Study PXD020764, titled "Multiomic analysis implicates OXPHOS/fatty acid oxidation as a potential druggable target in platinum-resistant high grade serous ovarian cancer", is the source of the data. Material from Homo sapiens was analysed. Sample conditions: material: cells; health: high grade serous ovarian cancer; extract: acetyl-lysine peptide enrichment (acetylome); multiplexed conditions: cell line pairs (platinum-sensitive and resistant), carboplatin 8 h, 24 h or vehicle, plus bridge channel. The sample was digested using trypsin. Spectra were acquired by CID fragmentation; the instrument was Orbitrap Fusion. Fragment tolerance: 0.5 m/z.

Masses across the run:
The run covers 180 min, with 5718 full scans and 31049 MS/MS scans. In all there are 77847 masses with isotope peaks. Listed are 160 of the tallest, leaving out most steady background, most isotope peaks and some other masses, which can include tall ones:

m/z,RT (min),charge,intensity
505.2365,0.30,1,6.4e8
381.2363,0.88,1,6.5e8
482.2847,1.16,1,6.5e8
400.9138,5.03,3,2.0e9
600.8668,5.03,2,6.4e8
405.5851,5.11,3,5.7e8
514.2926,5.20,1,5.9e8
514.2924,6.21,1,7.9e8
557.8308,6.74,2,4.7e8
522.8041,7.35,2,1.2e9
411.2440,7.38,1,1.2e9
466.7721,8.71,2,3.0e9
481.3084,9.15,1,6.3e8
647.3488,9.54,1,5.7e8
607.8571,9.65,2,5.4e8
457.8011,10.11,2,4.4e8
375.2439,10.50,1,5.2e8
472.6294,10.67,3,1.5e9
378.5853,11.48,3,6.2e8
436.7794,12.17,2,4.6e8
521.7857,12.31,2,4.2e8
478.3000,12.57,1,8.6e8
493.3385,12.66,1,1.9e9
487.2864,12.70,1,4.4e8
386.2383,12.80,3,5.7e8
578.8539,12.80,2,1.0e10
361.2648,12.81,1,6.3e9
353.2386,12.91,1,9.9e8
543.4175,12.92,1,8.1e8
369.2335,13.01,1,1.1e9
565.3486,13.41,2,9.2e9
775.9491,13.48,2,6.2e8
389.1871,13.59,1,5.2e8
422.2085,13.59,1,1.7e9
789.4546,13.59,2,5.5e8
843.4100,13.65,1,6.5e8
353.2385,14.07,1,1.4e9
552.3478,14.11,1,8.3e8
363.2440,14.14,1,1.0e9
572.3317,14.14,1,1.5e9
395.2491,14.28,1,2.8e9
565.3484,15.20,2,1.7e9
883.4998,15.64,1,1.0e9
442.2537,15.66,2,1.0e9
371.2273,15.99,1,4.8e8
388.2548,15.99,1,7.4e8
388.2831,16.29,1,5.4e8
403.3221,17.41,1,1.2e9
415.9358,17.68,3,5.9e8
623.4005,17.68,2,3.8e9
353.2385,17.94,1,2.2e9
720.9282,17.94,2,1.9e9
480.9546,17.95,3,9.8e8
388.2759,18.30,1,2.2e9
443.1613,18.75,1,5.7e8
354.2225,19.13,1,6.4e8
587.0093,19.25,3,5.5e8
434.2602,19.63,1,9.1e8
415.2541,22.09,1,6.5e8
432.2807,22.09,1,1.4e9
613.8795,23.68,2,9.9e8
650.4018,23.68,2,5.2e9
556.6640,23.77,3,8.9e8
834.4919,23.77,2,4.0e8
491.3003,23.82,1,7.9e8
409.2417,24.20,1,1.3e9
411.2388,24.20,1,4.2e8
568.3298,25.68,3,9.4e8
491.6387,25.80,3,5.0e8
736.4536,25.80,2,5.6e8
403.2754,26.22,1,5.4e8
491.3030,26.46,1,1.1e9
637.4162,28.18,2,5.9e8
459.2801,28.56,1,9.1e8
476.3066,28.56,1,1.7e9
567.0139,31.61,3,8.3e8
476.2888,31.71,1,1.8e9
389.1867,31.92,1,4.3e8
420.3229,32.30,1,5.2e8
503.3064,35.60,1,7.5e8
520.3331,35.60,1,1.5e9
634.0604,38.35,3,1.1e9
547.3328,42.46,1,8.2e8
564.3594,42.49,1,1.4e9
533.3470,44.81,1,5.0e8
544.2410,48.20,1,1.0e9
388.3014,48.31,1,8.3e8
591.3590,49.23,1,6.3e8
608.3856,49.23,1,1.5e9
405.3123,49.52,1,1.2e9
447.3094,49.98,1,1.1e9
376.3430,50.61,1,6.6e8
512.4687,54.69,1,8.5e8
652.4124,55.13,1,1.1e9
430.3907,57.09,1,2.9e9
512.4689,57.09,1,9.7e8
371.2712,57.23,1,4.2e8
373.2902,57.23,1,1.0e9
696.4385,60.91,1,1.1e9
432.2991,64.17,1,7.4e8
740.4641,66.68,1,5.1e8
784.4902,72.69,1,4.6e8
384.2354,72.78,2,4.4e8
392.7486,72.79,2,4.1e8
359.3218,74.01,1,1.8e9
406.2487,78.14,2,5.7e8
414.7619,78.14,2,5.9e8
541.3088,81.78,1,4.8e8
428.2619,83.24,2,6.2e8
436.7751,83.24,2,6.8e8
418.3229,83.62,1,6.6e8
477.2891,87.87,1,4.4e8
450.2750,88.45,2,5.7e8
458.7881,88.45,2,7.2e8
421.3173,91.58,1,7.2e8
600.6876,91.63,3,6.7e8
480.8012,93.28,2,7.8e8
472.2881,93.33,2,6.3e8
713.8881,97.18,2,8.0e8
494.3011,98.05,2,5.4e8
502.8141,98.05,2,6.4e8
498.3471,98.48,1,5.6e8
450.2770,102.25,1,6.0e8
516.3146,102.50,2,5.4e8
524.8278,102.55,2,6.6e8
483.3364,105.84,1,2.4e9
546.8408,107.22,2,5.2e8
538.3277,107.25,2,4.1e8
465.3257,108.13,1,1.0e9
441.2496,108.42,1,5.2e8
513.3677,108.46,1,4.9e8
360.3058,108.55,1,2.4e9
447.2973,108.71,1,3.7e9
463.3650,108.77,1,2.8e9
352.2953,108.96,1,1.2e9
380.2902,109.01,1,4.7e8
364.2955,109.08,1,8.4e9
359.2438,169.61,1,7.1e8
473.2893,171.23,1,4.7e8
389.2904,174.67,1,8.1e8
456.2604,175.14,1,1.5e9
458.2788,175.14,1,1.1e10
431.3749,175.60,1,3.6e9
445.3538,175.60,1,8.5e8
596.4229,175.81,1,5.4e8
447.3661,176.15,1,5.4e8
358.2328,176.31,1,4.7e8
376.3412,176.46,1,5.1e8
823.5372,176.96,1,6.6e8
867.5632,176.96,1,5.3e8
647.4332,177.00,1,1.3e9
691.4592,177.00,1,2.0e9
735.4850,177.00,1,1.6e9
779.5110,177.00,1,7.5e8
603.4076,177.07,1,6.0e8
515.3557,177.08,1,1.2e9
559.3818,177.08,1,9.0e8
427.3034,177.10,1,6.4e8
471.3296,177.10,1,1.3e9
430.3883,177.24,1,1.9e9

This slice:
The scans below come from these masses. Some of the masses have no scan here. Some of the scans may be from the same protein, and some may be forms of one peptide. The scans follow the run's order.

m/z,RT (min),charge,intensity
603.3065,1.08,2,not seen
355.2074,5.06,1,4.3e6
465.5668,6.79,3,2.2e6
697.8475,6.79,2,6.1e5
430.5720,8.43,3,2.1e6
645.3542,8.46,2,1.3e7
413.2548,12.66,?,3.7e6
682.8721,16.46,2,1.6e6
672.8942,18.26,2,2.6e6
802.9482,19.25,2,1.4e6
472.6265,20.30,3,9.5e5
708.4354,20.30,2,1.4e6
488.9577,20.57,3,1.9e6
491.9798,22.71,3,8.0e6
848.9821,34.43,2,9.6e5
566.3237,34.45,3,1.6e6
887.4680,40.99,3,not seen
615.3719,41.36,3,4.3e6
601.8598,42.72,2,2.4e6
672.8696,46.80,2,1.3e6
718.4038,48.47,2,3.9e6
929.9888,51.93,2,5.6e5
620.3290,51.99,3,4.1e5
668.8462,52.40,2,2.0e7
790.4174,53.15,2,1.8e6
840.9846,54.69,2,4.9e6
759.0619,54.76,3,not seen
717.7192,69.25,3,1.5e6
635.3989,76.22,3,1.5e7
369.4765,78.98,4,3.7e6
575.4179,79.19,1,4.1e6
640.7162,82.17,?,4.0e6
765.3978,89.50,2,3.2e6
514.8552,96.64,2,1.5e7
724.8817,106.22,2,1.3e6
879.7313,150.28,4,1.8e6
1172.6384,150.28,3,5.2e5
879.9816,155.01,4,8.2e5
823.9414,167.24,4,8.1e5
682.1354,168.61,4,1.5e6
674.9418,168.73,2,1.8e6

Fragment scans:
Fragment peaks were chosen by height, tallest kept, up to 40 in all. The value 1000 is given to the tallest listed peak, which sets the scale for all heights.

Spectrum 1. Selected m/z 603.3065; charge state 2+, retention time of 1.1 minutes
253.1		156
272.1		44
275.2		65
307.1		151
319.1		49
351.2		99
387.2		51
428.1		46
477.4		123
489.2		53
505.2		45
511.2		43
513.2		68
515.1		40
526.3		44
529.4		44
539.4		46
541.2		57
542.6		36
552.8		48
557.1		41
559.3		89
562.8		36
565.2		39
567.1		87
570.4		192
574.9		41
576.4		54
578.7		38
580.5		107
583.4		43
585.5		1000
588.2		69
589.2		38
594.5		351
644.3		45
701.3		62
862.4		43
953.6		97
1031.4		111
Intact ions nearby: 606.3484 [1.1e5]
Putative IDs:
1. (tmt)-NSNSK(ac)NDR (confidence 0.65)
Annotation:
- precursor-H2O++, 594.5
- b7, 1031.4
- y3-NH3, 387.2
- y5-NH3, 644.3
- y2-H2O, 272.1
- y7, 862.4

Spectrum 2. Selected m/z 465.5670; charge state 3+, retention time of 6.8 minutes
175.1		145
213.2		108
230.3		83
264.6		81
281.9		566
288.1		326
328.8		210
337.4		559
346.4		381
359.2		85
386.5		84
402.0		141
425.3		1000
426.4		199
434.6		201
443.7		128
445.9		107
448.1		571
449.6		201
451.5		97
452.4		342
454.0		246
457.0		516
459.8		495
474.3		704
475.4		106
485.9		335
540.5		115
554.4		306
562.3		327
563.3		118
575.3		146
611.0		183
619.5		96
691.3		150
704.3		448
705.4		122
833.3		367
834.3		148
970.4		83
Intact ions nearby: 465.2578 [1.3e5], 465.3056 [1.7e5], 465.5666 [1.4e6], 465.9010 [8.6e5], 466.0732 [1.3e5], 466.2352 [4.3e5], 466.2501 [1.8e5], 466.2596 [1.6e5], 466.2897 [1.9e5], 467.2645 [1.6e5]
Putative IDs:
1. (tmt)-EDTEEHHLR (confidence 0.99)
Annotation:
- y3, 425.3
- b2, 474.3
- y4++, 281.9
- precursor-H2O+++, 459.8
- b4, 704.3
- y5++ or y8+++, 346.4
- b5, 833.3
- b6++, 485.9
- y4, 562.3
- y2, 288.1
- b7++, 554.4
- y3 M+1, 426.4
- b8++, 611.0
- y5, 691.3
- b5 M+1, 834.3
- b3, 575.3
- y1, 175.1
- b4 M+1, 705.4
- y4 M+1, 563.3
- y3++, 213.2
- b2 M+1, 475.4
- b1, 359.2
- b6, 970.4

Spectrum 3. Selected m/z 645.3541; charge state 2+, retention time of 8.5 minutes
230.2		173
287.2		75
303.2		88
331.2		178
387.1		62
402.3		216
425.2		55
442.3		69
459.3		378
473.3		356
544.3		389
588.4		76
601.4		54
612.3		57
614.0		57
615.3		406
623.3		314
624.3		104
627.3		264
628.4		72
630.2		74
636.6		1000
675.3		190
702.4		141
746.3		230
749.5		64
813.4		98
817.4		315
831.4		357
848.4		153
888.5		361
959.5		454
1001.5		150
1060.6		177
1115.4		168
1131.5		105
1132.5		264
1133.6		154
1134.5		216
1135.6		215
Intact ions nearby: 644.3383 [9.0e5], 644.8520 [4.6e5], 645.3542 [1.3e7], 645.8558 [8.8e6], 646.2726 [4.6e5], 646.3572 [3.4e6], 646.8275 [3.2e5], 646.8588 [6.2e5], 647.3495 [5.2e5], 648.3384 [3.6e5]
Putative IDs:
1. (tmt)-TAAAASEK(ac)NR (confidence 0.99)
Annotation:
- precursor-H2O++, 636.6
- y9, 959.5
- b5, 615.3
- b4, 544.3
- y3, 459.3
- y8, 888.5
- b7, 831.4
- b3, 473.3
- y7, 817.4
- y6, 746.3
- b2, 402.3
- y5, 675.3
- b1, 331.2
- b8, 1001.5
- b6, 702.4
- b7-H2O, 813.4
- a1, 303.2
- y4, 588.4
- y3-NH3, 442.3

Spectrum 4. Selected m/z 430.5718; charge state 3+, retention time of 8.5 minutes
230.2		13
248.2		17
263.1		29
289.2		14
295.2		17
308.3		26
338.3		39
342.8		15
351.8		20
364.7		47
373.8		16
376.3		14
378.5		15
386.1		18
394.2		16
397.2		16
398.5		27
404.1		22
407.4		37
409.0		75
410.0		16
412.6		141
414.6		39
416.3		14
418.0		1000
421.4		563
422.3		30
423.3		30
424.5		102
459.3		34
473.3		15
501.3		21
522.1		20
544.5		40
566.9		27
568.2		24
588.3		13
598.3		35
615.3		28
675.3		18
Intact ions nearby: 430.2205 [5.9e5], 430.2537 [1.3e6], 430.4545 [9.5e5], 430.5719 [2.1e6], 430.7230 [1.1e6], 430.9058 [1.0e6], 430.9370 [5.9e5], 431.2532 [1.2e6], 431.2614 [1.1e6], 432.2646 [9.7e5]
The same neutral mass as scan 3, at another charge and at about the same time. The peaks in common include scan 3's b4, b5 and y3.
Putative IDs:
1. (tmt)-TAAAASEK(ac)NR (confidence 0.90)
Annotation:
- precursor-H2O+++, 424.5
- b4, 544.5
- y5++, 338.3
- y3, 459.3
- b5, 615.3
- b5++, 308.3
- b8++, 501.3

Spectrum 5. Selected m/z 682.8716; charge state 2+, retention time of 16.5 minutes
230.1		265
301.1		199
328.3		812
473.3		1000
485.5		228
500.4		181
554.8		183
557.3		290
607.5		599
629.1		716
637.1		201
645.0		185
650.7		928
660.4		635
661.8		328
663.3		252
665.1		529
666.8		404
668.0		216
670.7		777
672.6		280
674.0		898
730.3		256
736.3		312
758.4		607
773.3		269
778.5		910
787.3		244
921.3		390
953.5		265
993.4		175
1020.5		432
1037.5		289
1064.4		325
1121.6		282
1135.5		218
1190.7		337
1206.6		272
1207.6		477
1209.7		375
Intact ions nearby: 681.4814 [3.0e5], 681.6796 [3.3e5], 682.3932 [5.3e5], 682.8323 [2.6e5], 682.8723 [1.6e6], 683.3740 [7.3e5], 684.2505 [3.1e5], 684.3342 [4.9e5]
Putative IDs:
1. (tmt)-AAQEEYVK(ac)R (confidence 0.99)
Annotation:
- precursor-H2O++, 674.0
- b4, 629.1
- b5, 758.4
- y4, 607.5
- b7, 1020.5
- b6, 921.3
- b8, 1190.7
- y8, 1064.4
- y5, 736.3
- a5, 730.3
- b1, 301.1
- b3, 500.4
- y7, 993.4

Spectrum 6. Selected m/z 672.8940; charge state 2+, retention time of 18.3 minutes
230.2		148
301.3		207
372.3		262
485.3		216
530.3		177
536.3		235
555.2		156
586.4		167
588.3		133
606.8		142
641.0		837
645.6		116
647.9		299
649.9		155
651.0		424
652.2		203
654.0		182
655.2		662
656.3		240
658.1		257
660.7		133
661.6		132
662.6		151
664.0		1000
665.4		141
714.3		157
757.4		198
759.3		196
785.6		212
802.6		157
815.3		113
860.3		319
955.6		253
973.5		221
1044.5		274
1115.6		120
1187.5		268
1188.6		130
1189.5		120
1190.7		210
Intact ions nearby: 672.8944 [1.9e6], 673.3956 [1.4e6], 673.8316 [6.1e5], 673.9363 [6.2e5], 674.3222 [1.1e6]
Putative IDs:
1. (tmt)-AALTQAK(ac)SQR (confidence 0.99)
Annotation:
- precursor-H2O++, 664.0
- y7, 860.3
- y9, 1044.5
- b2, 372.3
- b7, 955.6
- y8, 973.5
- b3, 485.3
- b6, 785.6
- b1, 301.3
- y6, 759.3
- b4, 586.4
- b5, 714.3

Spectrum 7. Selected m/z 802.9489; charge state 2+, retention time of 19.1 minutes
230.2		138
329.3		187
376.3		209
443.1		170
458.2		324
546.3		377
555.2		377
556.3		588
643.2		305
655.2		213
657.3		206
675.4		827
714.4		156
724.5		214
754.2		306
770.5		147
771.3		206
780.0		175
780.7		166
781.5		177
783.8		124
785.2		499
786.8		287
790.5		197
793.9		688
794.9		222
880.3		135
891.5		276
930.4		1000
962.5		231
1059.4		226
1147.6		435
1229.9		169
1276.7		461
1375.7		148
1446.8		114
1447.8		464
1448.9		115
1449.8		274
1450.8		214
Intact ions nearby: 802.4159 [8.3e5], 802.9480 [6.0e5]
Putative IDs:
1. (tmt)-VEGQATDEK(ac)K(tmt) (confidence 0.99)
Annotation:
- b7, 930.4
- y3, 675.4
- precursor-H2O++, 793.9
- y9, 1276.7
- y8, 1147.6
- y2, 546.3
- b2, 458.2
- b4, 643.2
- y5, 891.5
- y6, 962.5
- b8, 1059.4
- y1, 376.3
- y3-H2O, 657.3
- y4, 790.5
- b1, 329.3
- b5, 714.4

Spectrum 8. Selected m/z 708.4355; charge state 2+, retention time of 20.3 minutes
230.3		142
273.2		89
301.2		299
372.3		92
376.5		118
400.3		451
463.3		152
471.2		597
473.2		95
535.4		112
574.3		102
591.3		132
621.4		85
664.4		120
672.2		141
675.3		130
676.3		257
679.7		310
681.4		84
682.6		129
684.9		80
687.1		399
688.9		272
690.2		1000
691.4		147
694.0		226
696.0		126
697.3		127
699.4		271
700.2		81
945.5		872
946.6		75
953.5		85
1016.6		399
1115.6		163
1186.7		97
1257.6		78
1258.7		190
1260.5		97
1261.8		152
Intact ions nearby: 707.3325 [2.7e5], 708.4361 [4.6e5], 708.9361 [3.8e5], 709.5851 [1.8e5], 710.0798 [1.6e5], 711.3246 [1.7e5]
Putative IDs:
1. (tmt)-AVAPSK(ac)QSK(tmt) (confidence 0.99)
Annotation:
- y6, 945.5
- b3, 471.2
- b2, 400.3
- y7, 1016.6
- b1, 301.2
- precursor-H2O++, 699.4
- y8, 1115.6
- y2, 463.3
- y3, 591.3
- y3-NH3, 574.3
- y6++, 473.2
- a2, 372.3
- a1, 273.2
- b7, 953.5
- y6 M+1, 946.6

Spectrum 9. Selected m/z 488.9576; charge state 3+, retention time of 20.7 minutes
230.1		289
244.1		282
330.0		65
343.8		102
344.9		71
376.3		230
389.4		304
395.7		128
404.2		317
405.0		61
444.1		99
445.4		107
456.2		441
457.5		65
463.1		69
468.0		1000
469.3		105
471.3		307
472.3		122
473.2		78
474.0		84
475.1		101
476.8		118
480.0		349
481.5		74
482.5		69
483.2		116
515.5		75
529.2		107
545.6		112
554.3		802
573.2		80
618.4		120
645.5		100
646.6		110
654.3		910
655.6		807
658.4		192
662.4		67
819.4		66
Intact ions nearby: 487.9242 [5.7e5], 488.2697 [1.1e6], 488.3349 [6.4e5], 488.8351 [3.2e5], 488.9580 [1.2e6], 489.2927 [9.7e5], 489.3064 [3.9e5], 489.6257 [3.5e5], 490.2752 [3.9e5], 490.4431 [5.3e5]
Putative IDs:
1. (tmt)-EK(ac)EQFRK(tmt) (confidence 0.90)
Annotation:
- y6++, 554.3
- y4++, 404.2
- y1, 376.3
- b3, 658.4
- precursor-H2O+++, 483.2
- b6++, 545.6
- b2, 529.2
- y5++, 469.3
- y2-NH3, 515.5
- y3-NH3, 662.4
- b3++, 330.0

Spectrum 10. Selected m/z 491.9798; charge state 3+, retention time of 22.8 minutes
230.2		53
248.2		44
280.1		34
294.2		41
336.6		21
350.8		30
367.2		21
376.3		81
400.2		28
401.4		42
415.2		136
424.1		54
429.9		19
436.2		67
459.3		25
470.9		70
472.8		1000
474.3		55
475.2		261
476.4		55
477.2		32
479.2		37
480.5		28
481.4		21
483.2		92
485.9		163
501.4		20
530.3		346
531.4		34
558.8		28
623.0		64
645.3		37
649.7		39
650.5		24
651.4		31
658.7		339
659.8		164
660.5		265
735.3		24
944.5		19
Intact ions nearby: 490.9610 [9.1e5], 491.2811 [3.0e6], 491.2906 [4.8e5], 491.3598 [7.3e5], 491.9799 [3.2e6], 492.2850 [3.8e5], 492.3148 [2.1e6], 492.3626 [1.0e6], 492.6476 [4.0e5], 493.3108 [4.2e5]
Putative IDs:
1. (tmt)-K(tmt)LEDGPK(tmt) (confidence 0.99)
Annotation:
- b4++, 472.8
- y3, 530.3
- precursor-H2O+++, 485.9
- b3++, 415.2
- y1, 376.3
- b1++, 294.2
- y4, 645.3
- y3 M+1, 531.4
- b2++, 350.8
- b5++, 501.4
- b4, 944.5

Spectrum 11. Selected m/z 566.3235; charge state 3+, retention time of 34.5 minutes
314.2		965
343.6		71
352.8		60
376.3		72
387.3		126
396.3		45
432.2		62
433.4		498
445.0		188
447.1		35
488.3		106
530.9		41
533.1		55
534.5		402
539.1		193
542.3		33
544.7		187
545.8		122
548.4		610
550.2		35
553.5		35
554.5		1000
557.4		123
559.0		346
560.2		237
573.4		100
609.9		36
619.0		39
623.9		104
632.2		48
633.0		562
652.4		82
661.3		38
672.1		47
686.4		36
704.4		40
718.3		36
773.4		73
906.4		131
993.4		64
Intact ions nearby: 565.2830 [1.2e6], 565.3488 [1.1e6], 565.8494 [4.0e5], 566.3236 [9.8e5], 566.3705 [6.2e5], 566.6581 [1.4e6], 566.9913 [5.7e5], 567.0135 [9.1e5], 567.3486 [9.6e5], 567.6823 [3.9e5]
Putative IDs:
1. (tmt)-IVEM(ox)STSK(ac)TGK(tmt) (confidence 0.99)
Annotation:
- b9++, 633.0
- y2, 433.4
- y3, 534.5
- b6-H2O++, 445.0
- b6, 906.4
- y5-H2O++, 387.3
- b7-H2O++, 488.3
- b9-H2O++, 623.9
- b8-H2O++, 573.4
- b10-H2O++, 652.4
- y1, 376.3
- b7, 993.4
- y4++, 352.8
- y5++, 396.3
- y4, 704.4
- b4, 718.3
- y4-H2O, 686.4
- b3-H2O, 553.5
- y6++, 447.1

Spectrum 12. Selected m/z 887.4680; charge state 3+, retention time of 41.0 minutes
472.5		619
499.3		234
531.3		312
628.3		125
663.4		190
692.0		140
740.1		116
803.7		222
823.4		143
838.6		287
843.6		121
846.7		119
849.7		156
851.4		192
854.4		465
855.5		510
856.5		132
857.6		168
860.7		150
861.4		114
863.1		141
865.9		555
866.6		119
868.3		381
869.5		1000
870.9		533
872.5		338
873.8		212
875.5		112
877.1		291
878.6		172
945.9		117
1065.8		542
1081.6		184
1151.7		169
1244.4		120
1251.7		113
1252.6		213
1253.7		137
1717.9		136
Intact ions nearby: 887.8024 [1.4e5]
Putative IDs:
1. (tmt)-EGN(deam)GTSNSTLSGPGLDSK(tmt)PGK(ac)R (confidence 0.50)
Annotation:
- y6++, 472.5
- y19++, 1065.8
- b7-H2O, 872.5
- b3, 531.3
- y15-H2O++, 877.1
- y5-H2O, 838.6
- y4, 499.3
- y10++, 663.4
- b18++, 1081.6
- y21++, 1151.7
- y11++ or y18+++, 692.0
- b16, 1717.9

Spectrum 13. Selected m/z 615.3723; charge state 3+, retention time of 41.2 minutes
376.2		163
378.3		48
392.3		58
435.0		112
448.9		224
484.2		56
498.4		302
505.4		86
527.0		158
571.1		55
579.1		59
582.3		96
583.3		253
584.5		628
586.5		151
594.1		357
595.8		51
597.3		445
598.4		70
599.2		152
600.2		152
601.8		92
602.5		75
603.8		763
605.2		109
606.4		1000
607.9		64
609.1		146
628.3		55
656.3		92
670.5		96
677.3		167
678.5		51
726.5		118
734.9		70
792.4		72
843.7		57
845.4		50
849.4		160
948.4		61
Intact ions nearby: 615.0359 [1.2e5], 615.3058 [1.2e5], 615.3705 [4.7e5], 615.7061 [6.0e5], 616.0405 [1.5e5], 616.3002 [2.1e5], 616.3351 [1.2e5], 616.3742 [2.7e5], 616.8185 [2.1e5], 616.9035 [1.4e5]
Putative IDs:
1. (tmt)-RGGK(ac)IIVGDATEK(tmt) (confidence 0.99)
Annotation:
- y3, 606.4
- b9++, 584.5
- b7++, 498.4
- b6++, 448.9
- y4, 677.3
- y1, 376.2
- y6, 849.4
- b8++, 527.0
- b4 or b11++, 670.5
- y2, 505.4
- y5, 792.4
- b12++, 734.9
- y7, 948.4
- b5++, 392.3
- y4 M+1, 678.5

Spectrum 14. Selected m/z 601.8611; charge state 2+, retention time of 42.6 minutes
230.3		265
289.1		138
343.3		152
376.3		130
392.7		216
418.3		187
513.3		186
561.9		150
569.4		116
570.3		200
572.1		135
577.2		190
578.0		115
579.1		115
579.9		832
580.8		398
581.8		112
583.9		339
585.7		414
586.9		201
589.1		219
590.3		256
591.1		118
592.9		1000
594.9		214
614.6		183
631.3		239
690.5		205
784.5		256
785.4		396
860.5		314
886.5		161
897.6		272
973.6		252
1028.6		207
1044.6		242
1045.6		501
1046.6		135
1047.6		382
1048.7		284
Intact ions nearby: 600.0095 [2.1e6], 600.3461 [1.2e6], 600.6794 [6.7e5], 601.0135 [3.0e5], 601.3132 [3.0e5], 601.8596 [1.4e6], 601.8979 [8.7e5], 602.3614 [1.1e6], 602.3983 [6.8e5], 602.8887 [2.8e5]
Putative IDs:
1. (tmt)-STPVK(ac)LMR (confidence 0.99)
Annotation:
- precursor-H2O++, 592.9
- y6, 785.4
- b6, 897.6
- b5, 784.5
- b7, 1028.6
- b2, 418.3
- y7, 886.5
- y2-NH3 or a1, 289.1

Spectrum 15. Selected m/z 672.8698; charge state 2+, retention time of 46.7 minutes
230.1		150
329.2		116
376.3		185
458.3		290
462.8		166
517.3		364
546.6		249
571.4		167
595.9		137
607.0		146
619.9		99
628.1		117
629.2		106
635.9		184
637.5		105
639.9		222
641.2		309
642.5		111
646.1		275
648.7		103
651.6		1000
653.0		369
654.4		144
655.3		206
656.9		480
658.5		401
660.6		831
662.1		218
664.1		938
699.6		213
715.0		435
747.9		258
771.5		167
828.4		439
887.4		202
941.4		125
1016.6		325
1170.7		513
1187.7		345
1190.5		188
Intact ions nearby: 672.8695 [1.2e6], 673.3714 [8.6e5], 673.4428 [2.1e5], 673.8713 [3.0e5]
Putative IDs:
1. (tmt)-VELQELNDR (confidence 0.99)
Annotation:
- precursor-H2O++, 664.1
- b8, 1170.7
- b5, 828.4
- y4, 517.3
- y8, 1016.6
- b2, 458.3
- b4, 699.6
- y7, 887.4
- b3, 571.4
- b6, 941.4
- b1, 329.2

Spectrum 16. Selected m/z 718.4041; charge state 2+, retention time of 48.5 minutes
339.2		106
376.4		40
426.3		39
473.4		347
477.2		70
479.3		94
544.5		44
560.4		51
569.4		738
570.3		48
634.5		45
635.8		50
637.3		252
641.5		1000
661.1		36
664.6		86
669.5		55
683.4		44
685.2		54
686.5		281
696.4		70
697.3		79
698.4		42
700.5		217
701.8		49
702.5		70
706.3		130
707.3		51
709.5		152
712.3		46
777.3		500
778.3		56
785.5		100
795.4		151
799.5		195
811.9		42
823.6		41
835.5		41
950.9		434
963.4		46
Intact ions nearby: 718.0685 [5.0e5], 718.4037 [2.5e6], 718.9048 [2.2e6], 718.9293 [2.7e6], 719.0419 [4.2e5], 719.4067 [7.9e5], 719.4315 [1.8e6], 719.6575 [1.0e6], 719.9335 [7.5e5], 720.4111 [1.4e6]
Putative IDs:
1. (ac)-PEPTK(ac)SAPAPK(tmt) (confidence 0.99)
Annotation:
- y4, 641.5
- b7-H2O, 777.3
- y2, 473.4
- b5, 637.3
- y6, 799.5
- precursor-H2O++, 709.5
- b7, 795.4
- b6-H2O, 706.3
- a6, 696.4
- b9, 963.4
- y3, 544.5

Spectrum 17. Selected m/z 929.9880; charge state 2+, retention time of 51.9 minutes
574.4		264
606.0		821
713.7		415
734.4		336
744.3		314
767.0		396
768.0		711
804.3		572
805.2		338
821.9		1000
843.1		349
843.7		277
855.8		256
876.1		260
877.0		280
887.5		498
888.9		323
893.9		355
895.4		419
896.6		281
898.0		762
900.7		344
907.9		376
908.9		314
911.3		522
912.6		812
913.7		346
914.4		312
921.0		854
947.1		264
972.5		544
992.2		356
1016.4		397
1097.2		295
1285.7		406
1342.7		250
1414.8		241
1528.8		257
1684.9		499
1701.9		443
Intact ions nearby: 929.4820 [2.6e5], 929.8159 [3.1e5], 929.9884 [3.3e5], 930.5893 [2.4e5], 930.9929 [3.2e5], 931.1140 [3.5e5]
Relative to scan 15, the neutral mass is about 514.24 Da heavier. The peaks in common include that scan's y7 and y8. Moved by the same mass: that scan's b2 to 972.5 (b6 here), b5 to 1342.7 (b9 here), b8 to 1684.9 (b12 here).
Putative IDs:
1. (tmt)-TNEK(ac)VELQELNDR (confidence 0.99)
Annotation:
- precursor-H2O++, 921.0
- b6, 972.5
- b12, 1684.9
- y7, 887.5
- y10, 1285.7
- y8, 1016.4
- b12++, 843.1
- b4, 744.3
- b3, 574.4
- y12, 1528.8
- b9, 1342.7
- y11, 1414.8

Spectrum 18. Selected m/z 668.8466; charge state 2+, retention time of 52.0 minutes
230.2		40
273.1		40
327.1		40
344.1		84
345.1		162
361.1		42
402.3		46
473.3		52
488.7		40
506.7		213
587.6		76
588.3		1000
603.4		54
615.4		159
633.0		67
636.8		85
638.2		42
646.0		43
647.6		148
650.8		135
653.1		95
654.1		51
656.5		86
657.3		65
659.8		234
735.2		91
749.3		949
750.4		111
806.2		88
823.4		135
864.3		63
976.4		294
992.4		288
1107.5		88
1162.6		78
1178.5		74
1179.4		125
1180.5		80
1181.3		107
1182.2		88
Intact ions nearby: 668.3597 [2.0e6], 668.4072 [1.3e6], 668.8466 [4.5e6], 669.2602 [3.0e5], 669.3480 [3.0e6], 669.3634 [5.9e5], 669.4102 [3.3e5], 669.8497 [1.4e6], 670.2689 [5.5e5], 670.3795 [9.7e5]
Putative IDs:
1. (tmt)-DGADFAK(ac)WR (confidence 0.99)
Annotation:
- b4, 588.3
- y5, 749.3
- b7, 976.4
- y8, 992.4
- precursor-H2O++, 659.8
- b1, 345.1
- y5 M+1, 750.4
- b5, 735.2
- b6, 806.2
- y2-NH3, 344.1
- b8, 1162.6
- y6, 864.3
- b3, 473.3
- b2, 402.3
- y2, 361.1

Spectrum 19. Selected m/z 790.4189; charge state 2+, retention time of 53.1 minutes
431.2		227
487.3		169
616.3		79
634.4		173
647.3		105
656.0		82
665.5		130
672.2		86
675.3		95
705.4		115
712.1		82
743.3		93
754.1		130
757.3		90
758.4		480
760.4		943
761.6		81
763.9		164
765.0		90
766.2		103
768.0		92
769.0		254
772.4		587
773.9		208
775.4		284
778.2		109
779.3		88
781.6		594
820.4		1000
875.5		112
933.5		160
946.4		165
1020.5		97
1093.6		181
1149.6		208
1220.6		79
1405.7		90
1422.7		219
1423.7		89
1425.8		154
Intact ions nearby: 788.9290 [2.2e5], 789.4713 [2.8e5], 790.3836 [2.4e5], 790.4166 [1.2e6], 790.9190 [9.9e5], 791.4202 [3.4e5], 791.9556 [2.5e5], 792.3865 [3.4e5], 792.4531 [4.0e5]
Putative IDs:
1. (tmt)-SK(ac)FADLSEAANR (confidence 0.99)
Annotation:
- b5, 820.4
- y7, 760.4
- precursor-H2O++, 781.6
- y4, 431.2
- b8, 1149.6
- y10, 1093.6
- b3, 634.4
- b2, 487.3
- y9, 946.4
- b6, 933.5
- b4, 705.4
- y8, 875.5
- y6, 647.3
- b7, 1020.5
- b11, 1405.7
- b3-H2O, 616.3
- b9, 1220.6

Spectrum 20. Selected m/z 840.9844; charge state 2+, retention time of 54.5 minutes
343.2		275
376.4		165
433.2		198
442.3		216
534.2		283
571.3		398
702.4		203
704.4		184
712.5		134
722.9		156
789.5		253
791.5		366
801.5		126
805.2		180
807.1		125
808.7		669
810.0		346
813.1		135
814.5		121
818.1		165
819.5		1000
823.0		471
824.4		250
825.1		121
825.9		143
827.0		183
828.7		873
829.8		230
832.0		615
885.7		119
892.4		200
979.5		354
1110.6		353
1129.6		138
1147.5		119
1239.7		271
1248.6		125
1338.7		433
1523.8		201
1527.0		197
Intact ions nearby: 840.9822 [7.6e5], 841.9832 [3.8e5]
Against scan 11, the neutral mass is about 15.99 Da lighter. The peaks in common include scan 11's y1, y2, y3 and y4. Moved by the same mass: scan 11's b4 to 702.4.
Putative IDs:
1. (tmt)-IVEMSTSK(ac)TGK(tmt) (confidence 0.99)
Annotation:
- precursor-H2O++, 832.0
- y10, 1338.7
- b3, 571.3
- y5, 791.5
- y7, 979.5
- y8, 1110.6
- y3, 534.2
- b1, 343.2
- y9, 1239.7
- b5, 789.5
- b2, 442.3
- b4, 702.4
- y6, 892.4
- y2, 433.2
- y4, 704.4
- y1, 376.4
- b8-H2O, 1129.6
- b9, 1248.6
- b8, 1147.5

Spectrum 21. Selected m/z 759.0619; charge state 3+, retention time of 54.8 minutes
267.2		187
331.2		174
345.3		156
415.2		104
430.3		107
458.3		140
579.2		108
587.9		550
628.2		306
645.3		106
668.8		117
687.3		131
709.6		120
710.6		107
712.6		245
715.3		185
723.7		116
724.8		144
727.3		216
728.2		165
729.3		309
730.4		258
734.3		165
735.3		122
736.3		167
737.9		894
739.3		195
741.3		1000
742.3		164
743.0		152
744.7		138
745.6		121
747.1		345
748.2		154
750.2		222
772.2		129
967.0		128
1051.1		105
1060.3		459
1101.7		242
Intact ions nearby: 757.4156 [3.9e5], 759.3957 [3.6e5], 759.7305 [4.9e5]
Putative IDs:
1. (tmt)-ISAK(ac)TLTDEVNSPDSDRR (confidence 0.99)
Annotation:
- y10++, 587.9
- b8, 1101.7
- y6-H2O, 727.3
- y4++, 267.2
- y2, 331.2
- y17++, 967.0
- b2, 430.3
- y11++ or y17+++, 645.3
- b17++, 1051.1

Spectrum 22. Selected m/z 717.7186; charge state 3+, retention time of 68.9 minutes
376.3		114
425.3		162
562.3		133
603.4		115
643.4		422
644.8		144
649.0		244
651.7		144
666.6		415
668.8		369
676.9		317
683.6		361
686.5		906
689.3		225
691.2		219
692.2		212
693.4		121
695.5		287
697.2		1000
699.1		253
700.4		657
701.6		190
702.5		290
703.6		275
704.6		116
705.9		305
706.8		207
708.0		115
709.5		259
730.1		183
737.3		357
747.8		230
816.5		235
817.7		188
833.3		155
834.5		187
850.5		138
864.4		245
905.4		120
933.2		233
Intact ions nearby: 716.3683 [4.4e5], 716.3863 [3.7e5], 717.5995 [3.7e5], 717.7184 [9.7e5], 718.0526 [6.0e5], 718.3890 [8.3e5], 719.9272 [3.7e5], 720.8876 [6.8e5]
Putative IDs:
1. (tmt)-IFVGGIK(ac)EDTEEHHLR (confidence 0.45)
2. (tmt)-LFVGGIK(ac)EDTEEHHLR (confidence 0.45)
The sequence fits with Ile and with Leu.
Annotation for the first candidate:
- b10++, 666.6
- y10++, 668.8
- b13++, 864.4
- b6, 816.5
- y5, 691.2
- y3, 425.3
- y4, 562.3
- y15++, 905.4

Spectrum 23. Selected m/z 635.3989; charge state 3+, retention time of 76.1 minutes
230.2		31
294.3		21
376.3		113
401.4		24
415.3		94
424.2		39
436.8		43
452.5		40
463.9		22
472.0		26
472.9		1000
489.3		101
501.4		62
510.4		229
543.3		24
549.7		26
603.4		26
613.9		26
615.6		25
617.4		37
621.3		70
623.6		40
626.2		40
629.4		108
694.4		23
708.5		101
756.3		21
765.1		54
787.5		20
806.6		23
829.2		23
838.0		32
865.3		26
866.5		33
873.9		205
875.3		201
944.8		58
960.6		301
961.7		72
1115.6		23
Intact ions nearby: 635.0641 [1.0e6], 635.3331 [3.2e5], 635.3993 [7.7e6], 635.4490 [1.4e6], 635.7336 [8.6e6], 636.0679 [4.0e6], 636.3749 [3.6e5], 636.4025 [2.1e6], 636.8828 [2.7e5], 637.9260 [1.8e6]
Compared with scan 10, this peptide measures about 430.26 Da heavier. Recurring here: that scan's b1++, b3++, b5++ and y1. Shifted by that mass: scan 10's y3 to 960.6 (y6 here).
Putative IDs:
1. (tmt)-K(tmt)LEDGPK(ac)FLK(tmt) (confidence 0.99)
Annotation:
- b4++ or b8+++, 472.9
- y6, 960.6
- b9+++, 510.4
- y1, 376.3
- precursor-H2O+++, 629.4
- y2, 489.3
- b8++, 708.5
- b3++, 415.3
- y6 M+1, 961.7
- b5++, 501.4
- b9++, 765.1
- y5++, 452.5
- b6++, 549.7
- y4, 806.6
- b1++, 294.3

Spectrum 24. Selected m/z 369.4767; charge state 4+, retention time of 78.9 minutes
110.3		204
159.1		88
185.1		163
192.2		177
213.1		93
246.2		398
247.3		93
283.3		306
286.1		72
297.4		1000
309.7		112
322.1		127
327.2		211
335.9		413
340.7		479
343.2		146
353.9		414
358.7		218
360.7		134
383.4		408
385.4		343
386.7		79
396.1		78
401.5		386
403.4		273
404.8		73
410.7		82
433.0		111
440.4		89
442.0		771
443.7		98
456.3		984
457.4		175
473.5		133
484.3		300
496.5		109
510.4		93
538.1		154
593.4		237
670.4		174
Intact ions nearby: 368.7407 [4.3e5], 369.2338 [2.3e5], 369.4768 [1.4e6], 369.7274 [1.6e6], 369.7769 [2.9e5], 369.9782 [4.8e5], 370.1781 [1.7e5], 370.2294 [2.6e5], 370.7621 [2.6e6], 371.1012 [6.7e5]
Putative IDs:
1. (tmt)-LLHLVWTHAR (confidence 0.99)
Annotation:
- b3++, 297.4
- b2, 456.3
- y7++, 442.0
- y8+++, 340.7
- b4++, 353.9
- y5++, 335.9
- y2, 246.2
- y6++, 385.4
- y4, 484.3
- b5++, 403.4
- b3, 593.4
- y3++, 192.2
- b2 M+1, 457.4
- y5, 670.4
- b7-H2O++, 538.1
- b1, 343.2
- b6++, 496.5
- y8++, 510.4
- imm W, 159.1

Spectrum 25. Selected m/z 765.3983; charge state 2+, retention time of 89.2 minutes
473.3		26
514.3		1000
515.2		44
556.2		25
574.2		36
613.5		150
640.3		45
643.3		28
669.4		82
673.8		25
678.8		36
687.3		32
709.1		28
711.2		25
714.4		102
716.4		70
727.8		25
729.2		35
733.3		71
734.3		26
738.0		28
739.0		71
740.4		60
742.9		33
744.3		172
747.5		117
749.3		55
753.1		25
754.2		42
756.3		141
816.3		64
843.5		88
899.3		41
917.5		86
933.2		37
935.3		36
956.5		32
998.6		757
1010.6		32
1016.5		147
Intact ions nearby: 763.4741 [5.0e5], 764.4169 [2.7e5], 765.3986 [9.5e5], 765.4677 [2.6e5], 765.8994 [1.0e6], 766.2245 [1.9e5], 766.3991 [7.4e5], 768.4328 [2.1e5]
Putative IDs:
1. (ac)-MEK(ac)TLETVPLER (confidence 0.99)
Annotation:
- y4, 514.3
- b8-H2O, 998.6
- y5, 613.5
- b8, 1016.5
- precursor-H2O++, 756.3
- y6, 714.4
- y7, 843.5
- b7, 917.5
- b5-H2O, 669.4
- b6, 816.3
- y4 M+1, 515.2
- b7-H2O, 899.3
- b4, 574.2
- y8, 956.5
- b5, 687.3
- b3, 473.3
- b4-H2O, 556.2

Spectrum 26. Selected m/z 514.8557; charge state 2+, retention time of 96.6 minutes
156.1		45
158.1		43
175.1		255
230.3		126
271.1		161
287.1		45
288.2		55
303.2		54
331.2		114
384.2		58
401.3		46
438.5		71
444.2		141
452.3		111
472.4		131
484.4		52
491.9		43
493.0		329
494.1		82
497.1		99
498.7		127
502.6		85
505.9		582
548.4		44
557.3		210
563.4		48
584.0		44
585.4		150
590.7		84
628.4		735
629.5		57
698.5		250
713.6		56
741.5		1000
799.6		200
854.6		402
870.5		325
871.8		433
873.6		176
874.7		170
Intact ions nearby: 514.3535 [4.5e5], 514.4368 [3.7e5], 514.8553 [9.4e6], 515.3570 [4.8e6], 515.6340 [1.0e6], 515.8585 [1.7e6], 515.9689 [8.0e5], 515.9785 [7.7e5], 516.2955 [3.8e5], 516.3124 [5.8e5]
Putative IDs:
1. (tmt)-TLLAILR (confidence 0.90)
Annotation:
- b5, 741.5
- b4, 628.4
- precursor-H2O++, 505.9
- b6, 854.6
- y1, 175.1
- y6, 698.5
- b3, 557.3
- y2-NH3, 271.1
- y5, 585.4
- b2, 444.2
- y4, 472.4
- b1, 331.2
- y3-NH3, 384.2
- b4 M+1, 629.5
- a5, 713.6
- y2, 288.2
- a1, 303.2
- y3, 401.3
- y1-NH3, 158.1

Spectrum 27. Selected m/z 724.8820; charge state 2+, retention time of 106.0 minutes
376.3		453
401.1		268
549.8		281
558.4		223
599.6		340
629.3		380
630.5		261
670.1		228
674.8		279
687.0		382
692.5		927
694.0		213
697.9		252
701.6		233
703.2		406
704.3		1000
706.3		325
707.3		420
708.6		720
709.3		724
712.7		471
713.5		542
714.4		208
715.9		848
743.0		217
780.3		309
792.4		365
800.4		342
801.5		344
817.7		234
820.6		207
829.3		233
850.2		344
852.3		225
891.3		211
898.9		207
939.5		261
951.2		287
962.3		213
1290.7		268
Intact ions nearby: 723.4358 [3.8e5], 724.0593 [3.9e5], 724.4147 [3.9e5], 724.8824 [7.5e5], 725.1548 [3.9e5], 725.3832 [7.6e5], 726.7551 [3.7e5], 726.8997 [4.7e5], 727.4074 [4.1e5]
Putative IDs:
1. (tmt)-SGLAAYFFMGR (confidence 0.90)
Annotation:
- precursor-H2O++, 715.9
- b5, 629.3
- b6, 792.4
- b7, 939.5
- b4, 558.4
- y8, 962.3
- y7, 891.3
- y6, 820.6

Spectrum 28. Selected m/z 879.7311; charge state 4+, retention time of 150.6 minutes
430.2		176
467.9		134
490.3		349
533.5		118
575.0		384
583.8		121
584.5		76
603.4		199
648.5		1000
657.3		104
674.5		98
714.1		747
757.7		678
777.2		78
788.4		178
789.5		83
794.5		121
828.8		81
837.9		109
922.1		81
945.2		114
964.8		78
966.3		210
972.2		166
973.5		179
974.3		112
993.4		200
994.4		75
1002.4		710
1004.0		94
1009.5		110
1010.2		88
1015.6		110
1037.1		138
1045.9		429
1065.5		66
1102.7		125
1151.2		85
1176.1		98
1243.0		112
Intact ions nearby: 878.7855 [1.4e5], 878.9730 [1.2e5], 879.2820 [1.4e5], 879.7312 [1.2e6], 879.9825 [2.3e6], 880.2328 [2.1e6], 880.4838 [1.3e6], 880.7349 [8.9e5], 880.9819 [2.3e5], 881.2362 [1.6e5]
Putative IDs:
1. (tmt)-TVPPAVTGITFLSGGQSEEEASINLNAINK(tmt) (confidence 0.90)
Annotation:
- b12++, 714.1
- y17++, 1002.4
- y18++, 1045.9
- y2, 490.3
- y3, 603.4
- y16++, 973.5
- y5, 788.4
- b2, 430.2
- b6, 794.5
- b10++, 583.8
- b9++, 533.5
- y15++, 945.2
- y7, 1015.6
- y4-NH3 or b11++, 657.3
- y4, 674.5
- y20++, 1176.1
- b21++, 1151.2
- y5 M+1, 789.5
- b17++, 922.1
- b9, 1065.5

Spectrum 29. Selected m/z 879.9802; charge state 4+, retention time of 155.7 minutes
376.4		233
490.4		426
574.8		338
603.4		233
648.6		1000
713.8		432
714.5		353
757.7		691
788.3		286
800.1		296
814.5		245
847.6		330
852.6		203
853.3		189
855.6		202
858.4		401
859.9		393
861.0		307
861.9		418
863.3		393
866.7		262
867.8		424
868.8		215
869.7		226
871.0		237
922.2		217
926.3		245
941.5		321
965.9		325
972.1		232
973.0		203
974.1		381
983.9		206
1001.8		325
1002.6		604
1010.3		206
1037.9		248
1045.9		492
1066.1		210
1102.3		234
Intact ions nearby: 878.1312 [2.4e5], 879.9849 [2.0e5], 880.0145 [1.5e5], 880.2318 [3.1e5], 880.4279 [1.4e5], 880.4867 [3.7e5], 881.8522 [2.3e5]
Putative IDs:
1. (tmt)-TVPPAVTGITFLSGGQSEEEASINLNAINK(tmt) at M+1 (confidence 0.85)
Annotation:
- y18++, 1045.9
- y2, 490.4
- y17++, 1001.8
- y5, 788.3
- b15++, 814.5
- y19++, 1102.3
- y3, 603.4
- y1, 376.4
- b16-H2O++, 869.7
- b17++, 922.2

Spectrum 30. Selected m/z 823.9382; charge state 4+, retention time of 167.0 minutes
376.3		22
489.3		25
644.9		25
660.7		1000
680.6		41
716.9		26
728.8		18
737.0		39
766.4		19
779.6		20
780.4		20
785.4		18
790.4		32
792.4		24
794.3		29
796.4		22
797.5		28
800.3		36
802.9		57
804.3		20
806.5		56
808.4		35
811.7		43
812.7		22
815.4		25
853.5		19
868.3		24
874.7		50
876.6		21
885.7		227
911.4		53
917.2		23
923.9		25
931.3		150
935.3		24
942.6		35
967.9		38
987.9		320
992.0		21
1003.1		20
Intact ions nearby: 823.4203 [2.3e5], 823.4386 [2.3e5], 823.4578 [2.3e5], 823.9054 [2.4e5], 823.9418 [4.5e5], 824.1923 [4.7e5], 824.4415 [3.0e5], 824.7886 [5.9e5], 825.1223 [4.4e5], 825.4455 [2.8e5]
Putative IDs:
1. (tmt)-DGNASGTTLLEALDC(cam)ILPPTRPTDK(ac)PLR (confidence 0.90)
Annotation:
- y11++, 660.7
- b17++, 987.9
- b16++, 931.3
- y17++, 1003.1

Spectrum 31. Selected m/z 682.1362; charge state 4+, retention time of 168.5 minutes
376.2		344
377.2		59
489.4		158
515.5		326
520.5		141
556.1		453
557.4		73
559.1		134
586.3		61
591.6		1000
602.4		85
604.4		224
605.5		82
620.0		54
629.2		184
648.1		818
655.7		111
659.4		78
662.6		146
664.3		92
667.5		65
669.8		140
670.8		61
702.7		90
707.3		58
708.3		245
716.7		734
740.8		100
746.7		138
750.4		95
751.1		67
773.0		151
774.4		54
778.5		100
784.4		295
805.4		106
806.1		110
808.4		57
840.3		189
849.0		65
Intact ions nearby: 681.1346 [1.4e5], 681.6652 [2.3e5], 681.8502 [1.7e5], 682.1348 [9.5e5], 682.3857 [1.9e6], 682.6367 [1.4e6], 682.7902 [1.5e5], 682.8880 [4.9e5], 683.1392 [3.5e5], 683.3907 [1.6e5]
Putative IDs:
1. (tmt)-YVASYLLAALGGNSSPSAK(ac)DIK(tmt) (confidence 0.99)
Annotation:
- b9++, 591.6
- b10++, 648.1
- y12++, 716.7
- b8++, 556.1
- y1, 376.2
- y7++, 515.5
- y3, 604.4
- y2, 489.4
- y13++, 773.0
- y8++, 559.1
- b14++, 805.4
- y9++, 602.4
- y3 M+1, 605.5
- y10++, 659.4
- b11-H2O++, 667.5
- b15++, 849.0
- y3-H2O, 586.3
- y1 M+1, 377.2
- y14++, 808.4
- y4, 774.4

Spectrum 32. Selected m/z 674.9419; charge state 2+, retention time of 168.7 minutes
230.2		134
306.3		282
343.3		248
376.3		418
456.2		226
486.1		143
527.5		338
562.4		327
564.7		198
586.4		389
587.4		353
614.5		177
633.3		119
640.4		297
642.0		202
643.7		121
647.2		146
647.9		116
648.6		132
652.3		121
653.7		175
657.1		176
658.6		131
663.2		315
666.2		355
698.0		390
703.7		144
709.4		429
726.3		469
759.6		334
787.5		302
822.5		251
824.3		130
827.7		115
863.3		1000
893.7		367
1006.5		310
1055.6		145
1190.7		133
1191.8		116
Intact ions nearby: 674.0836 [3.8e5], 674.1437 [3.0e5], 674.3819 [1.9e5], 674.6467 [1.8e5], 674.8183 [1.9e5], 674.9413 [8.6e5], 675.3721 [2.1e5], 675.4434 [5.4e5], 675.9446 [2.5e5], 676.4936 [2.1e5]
Putative IDs:
1. (tmt)-LIALFWK(tmt) (confidence 0.50)
2. (tmt)-LLAIFWK(tmt) (confidence 0.50)
The sequence fits with Ile and with Leu.
Annotation for the first candidate:
- y3, 709.4
- y1, 376.3
- y5, 893.7
- precursor-H2O++, 666.2
- b3, 527.5
- y2, 562.4
- y6, 1006.5
- b5, 787.5
- b4, 640.4
- y4, 822.5
- b1, 343.3
- b2, 456.2

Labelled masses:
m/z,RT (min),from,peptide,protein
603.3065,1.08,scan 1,(tmt)-NSNSK(ac)NDR (uncertain),"MEAF6, if the peptide is right"
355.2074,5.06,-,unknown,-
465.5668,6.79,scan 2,(tmt)-EDTEEHHLR,HNRNPA2B1 (or a close relative)
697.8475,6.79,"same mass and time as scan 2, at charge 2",(tmt)-EDTEEHHLR,HNRNPA2B1 (or a close relative)
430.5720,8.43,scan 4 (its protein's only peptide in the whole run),(tmt)-TAAAASEK(ac)NR,C19orf53 (rests on one peptide)
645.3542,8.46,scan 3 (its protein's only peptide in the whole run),(tmt)-TAAAASEK(ac)NR,C19orf53 (rests on one peptide)
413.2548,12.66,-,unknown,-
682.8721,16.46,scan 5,(tmt)-AAQEEYVK(ac)R,ALDOA
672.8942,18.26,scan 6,(tmt)-AALTQAK(ac)SQR,RBM17
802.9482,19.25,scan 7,(tmt)-VEGQATDEK(ac)K(tmt),SMARCC2
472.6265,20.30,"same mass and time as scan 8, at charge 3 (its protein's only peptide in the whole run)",(tmt)-AVAPSK(ac)QSK(tmt),CEBPG (rests on one peptide)
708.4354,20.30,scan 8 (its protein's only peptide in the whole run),(tmt)-AVAPSK(ac)QSK(tmt),CEBPG (rests on one peptide)
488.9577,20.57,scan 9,(tmt)-EK(ac)EQFRK(tmt),HNRNPA2B1
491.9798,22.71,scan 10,(tmt)-K(tmt)LEDGPK(tmt),EEF1A1 (or a close relative)
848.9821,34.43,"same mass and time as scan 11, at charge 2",(tmt)-IVEM(ox)STSK(ac)TGK(tmt),EIF5A (or a close relative)
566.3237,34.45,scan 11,(tmt)-IVEM(ox)STSK(ac)TGK(tmt),EIF5A (or a close relative)
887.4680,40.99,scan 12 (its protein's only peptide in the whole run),(tmt)-EGN(deam)GTSNSTLSGPGLDSK(tmt)PGK(ac)R (uncertain),"MED1, if the peptide is right (rests on one peptide)"
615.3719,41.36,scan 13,(tmt)-RGGK(ac)IIVGDATEK(tmt),RBM17
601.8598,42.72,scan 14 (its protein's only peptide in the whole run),(tmt)-STPVK(ac)LMR,MYBL1 (rests on one peptide)
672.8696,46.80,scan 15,(tmt)-VELQELNDR,VIM (or a close relative)
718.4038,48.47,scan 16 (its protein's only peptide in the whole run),(ac)-PEPTK(ac)SAPAPK(tmt),H2BC5 (rests on one peptide)
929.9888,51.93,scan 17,(tmt)-TNEK(ac)VELQELNDR,VIM (or a close relative)
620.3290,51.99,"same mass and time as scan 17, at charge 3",(tmt)-TNEK(ac)VELQELNDR,VIM (or a close relative)
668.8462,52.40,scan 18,(tmt)-DGADFAK(ac)WR,ALDOA (or a close relative)
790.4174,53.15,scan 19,(tmt)-SK(ac)FADLSEAANR,VIM
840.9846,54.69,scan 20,(tmt)-IVEMSTSK(ac)TGK(tmt),EIF5A (or a close relative)
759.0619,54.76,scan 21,(tmt)-ISAK(ac)TLTDEVNSPDSDRR,SMARCC2
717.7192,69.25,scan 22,(tmt)-IFVGGIK(ac)EDTEEHHLR (I or L uncertain),HNRNPA2B1 (or a close relative)
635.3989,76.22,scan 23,(tmt)-K(tmt)LEDGPK(ac)FLK(tmt),EEF1A1 (or a close relative)
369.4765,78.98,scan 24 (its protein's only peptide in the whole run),(tmt)-LLHLVWTHAR,USP22 (rests on one peptide)
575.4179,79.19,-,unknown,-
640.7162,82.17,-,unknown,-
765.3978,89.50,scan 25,(ac)-MEK(ac)TLETVPLER,HNRNPA2B1
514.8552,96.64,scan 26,(tmt)-TLLAILR,MCM7 (or a close relative)
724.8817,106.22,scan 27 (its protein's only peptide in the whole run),(tmt)-SGLAAYFFMGR,CMTM6 (rests on one peptide)
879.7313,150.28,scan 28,(tmt)-TVPPAVTGITFLSGGQSEEEASINLNAINK(tmt),ALDOA
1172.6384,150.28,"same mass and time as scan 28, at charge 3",(tmt)-TVPPAVTGITFLSGGQSEEEASINLNAINK(tmt),ALDOA
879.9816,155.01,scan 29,(tmt)-TVPPAVTGITFLSGGQSEEEASINLNAINK(tmt) at M+1,ALDOA
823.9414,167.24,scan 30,(tmt)-DGNASGTTLLEALDC(cam)ILPPTRPTDK(ac)PLR,EEF1A1 (or a close relative)
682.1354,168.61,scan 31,(tmt)-YVASYLLAALGGNSSPSAK(ac)DIK(tmt),RPLP2
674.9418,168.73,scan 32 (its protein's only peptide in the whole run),(tmt)-LIALFWK(tmt) (I or L uncertain),POLR1A (or a close relative) (rests on one peptide)

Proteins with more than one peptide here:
- Scans 2, 9, 22 and 25: 4 peptides of Heterogeneous nuclear ribonucleoproteins A2/B1 (HNRNPA2B1, P22626). These scans cover residues 1-12, 16-22 and 114-129 of its 353 residues. 2 of the peptides could also come from a close relative.
- Scans 5, 18, 28 and 29: 3 peptides of Fructose-bisphosphate aldolase A (ALDOA, P04075). These scans cover residues 141-149, 260-289 and 323-331 of its 364 residues. 1 of the peptides could also come from a close relative.
- Scans 6 and 13: 2 peptides of Splicing factor 45 (RBM17, Q96I25). These scans cover residues 35-44 and 273-285 of its 401 residues.
- Scans 7 and 21: 2 peptides of SWI/SNF complex subunit SMARCC2 (SMARCC2, Q8TAQ2). These scans cover residues 272-289 and 761-770 of its 1214 residues.
- Scans 10, 23 and 30: 3 peptides of Elongation factor 1-alpha 1 (EEF1A1, P68104). These scans cover residues 220-247 and 386-395 of its 462 residues. Each could also come from a close relative.
- Scans 15, 17 and 19: 3 peptides of Vimentin (VIM, P08670). These scans cover residues 101-113 and 293-304 of its 466 residues. 2 of the peptides could also come from a close relative.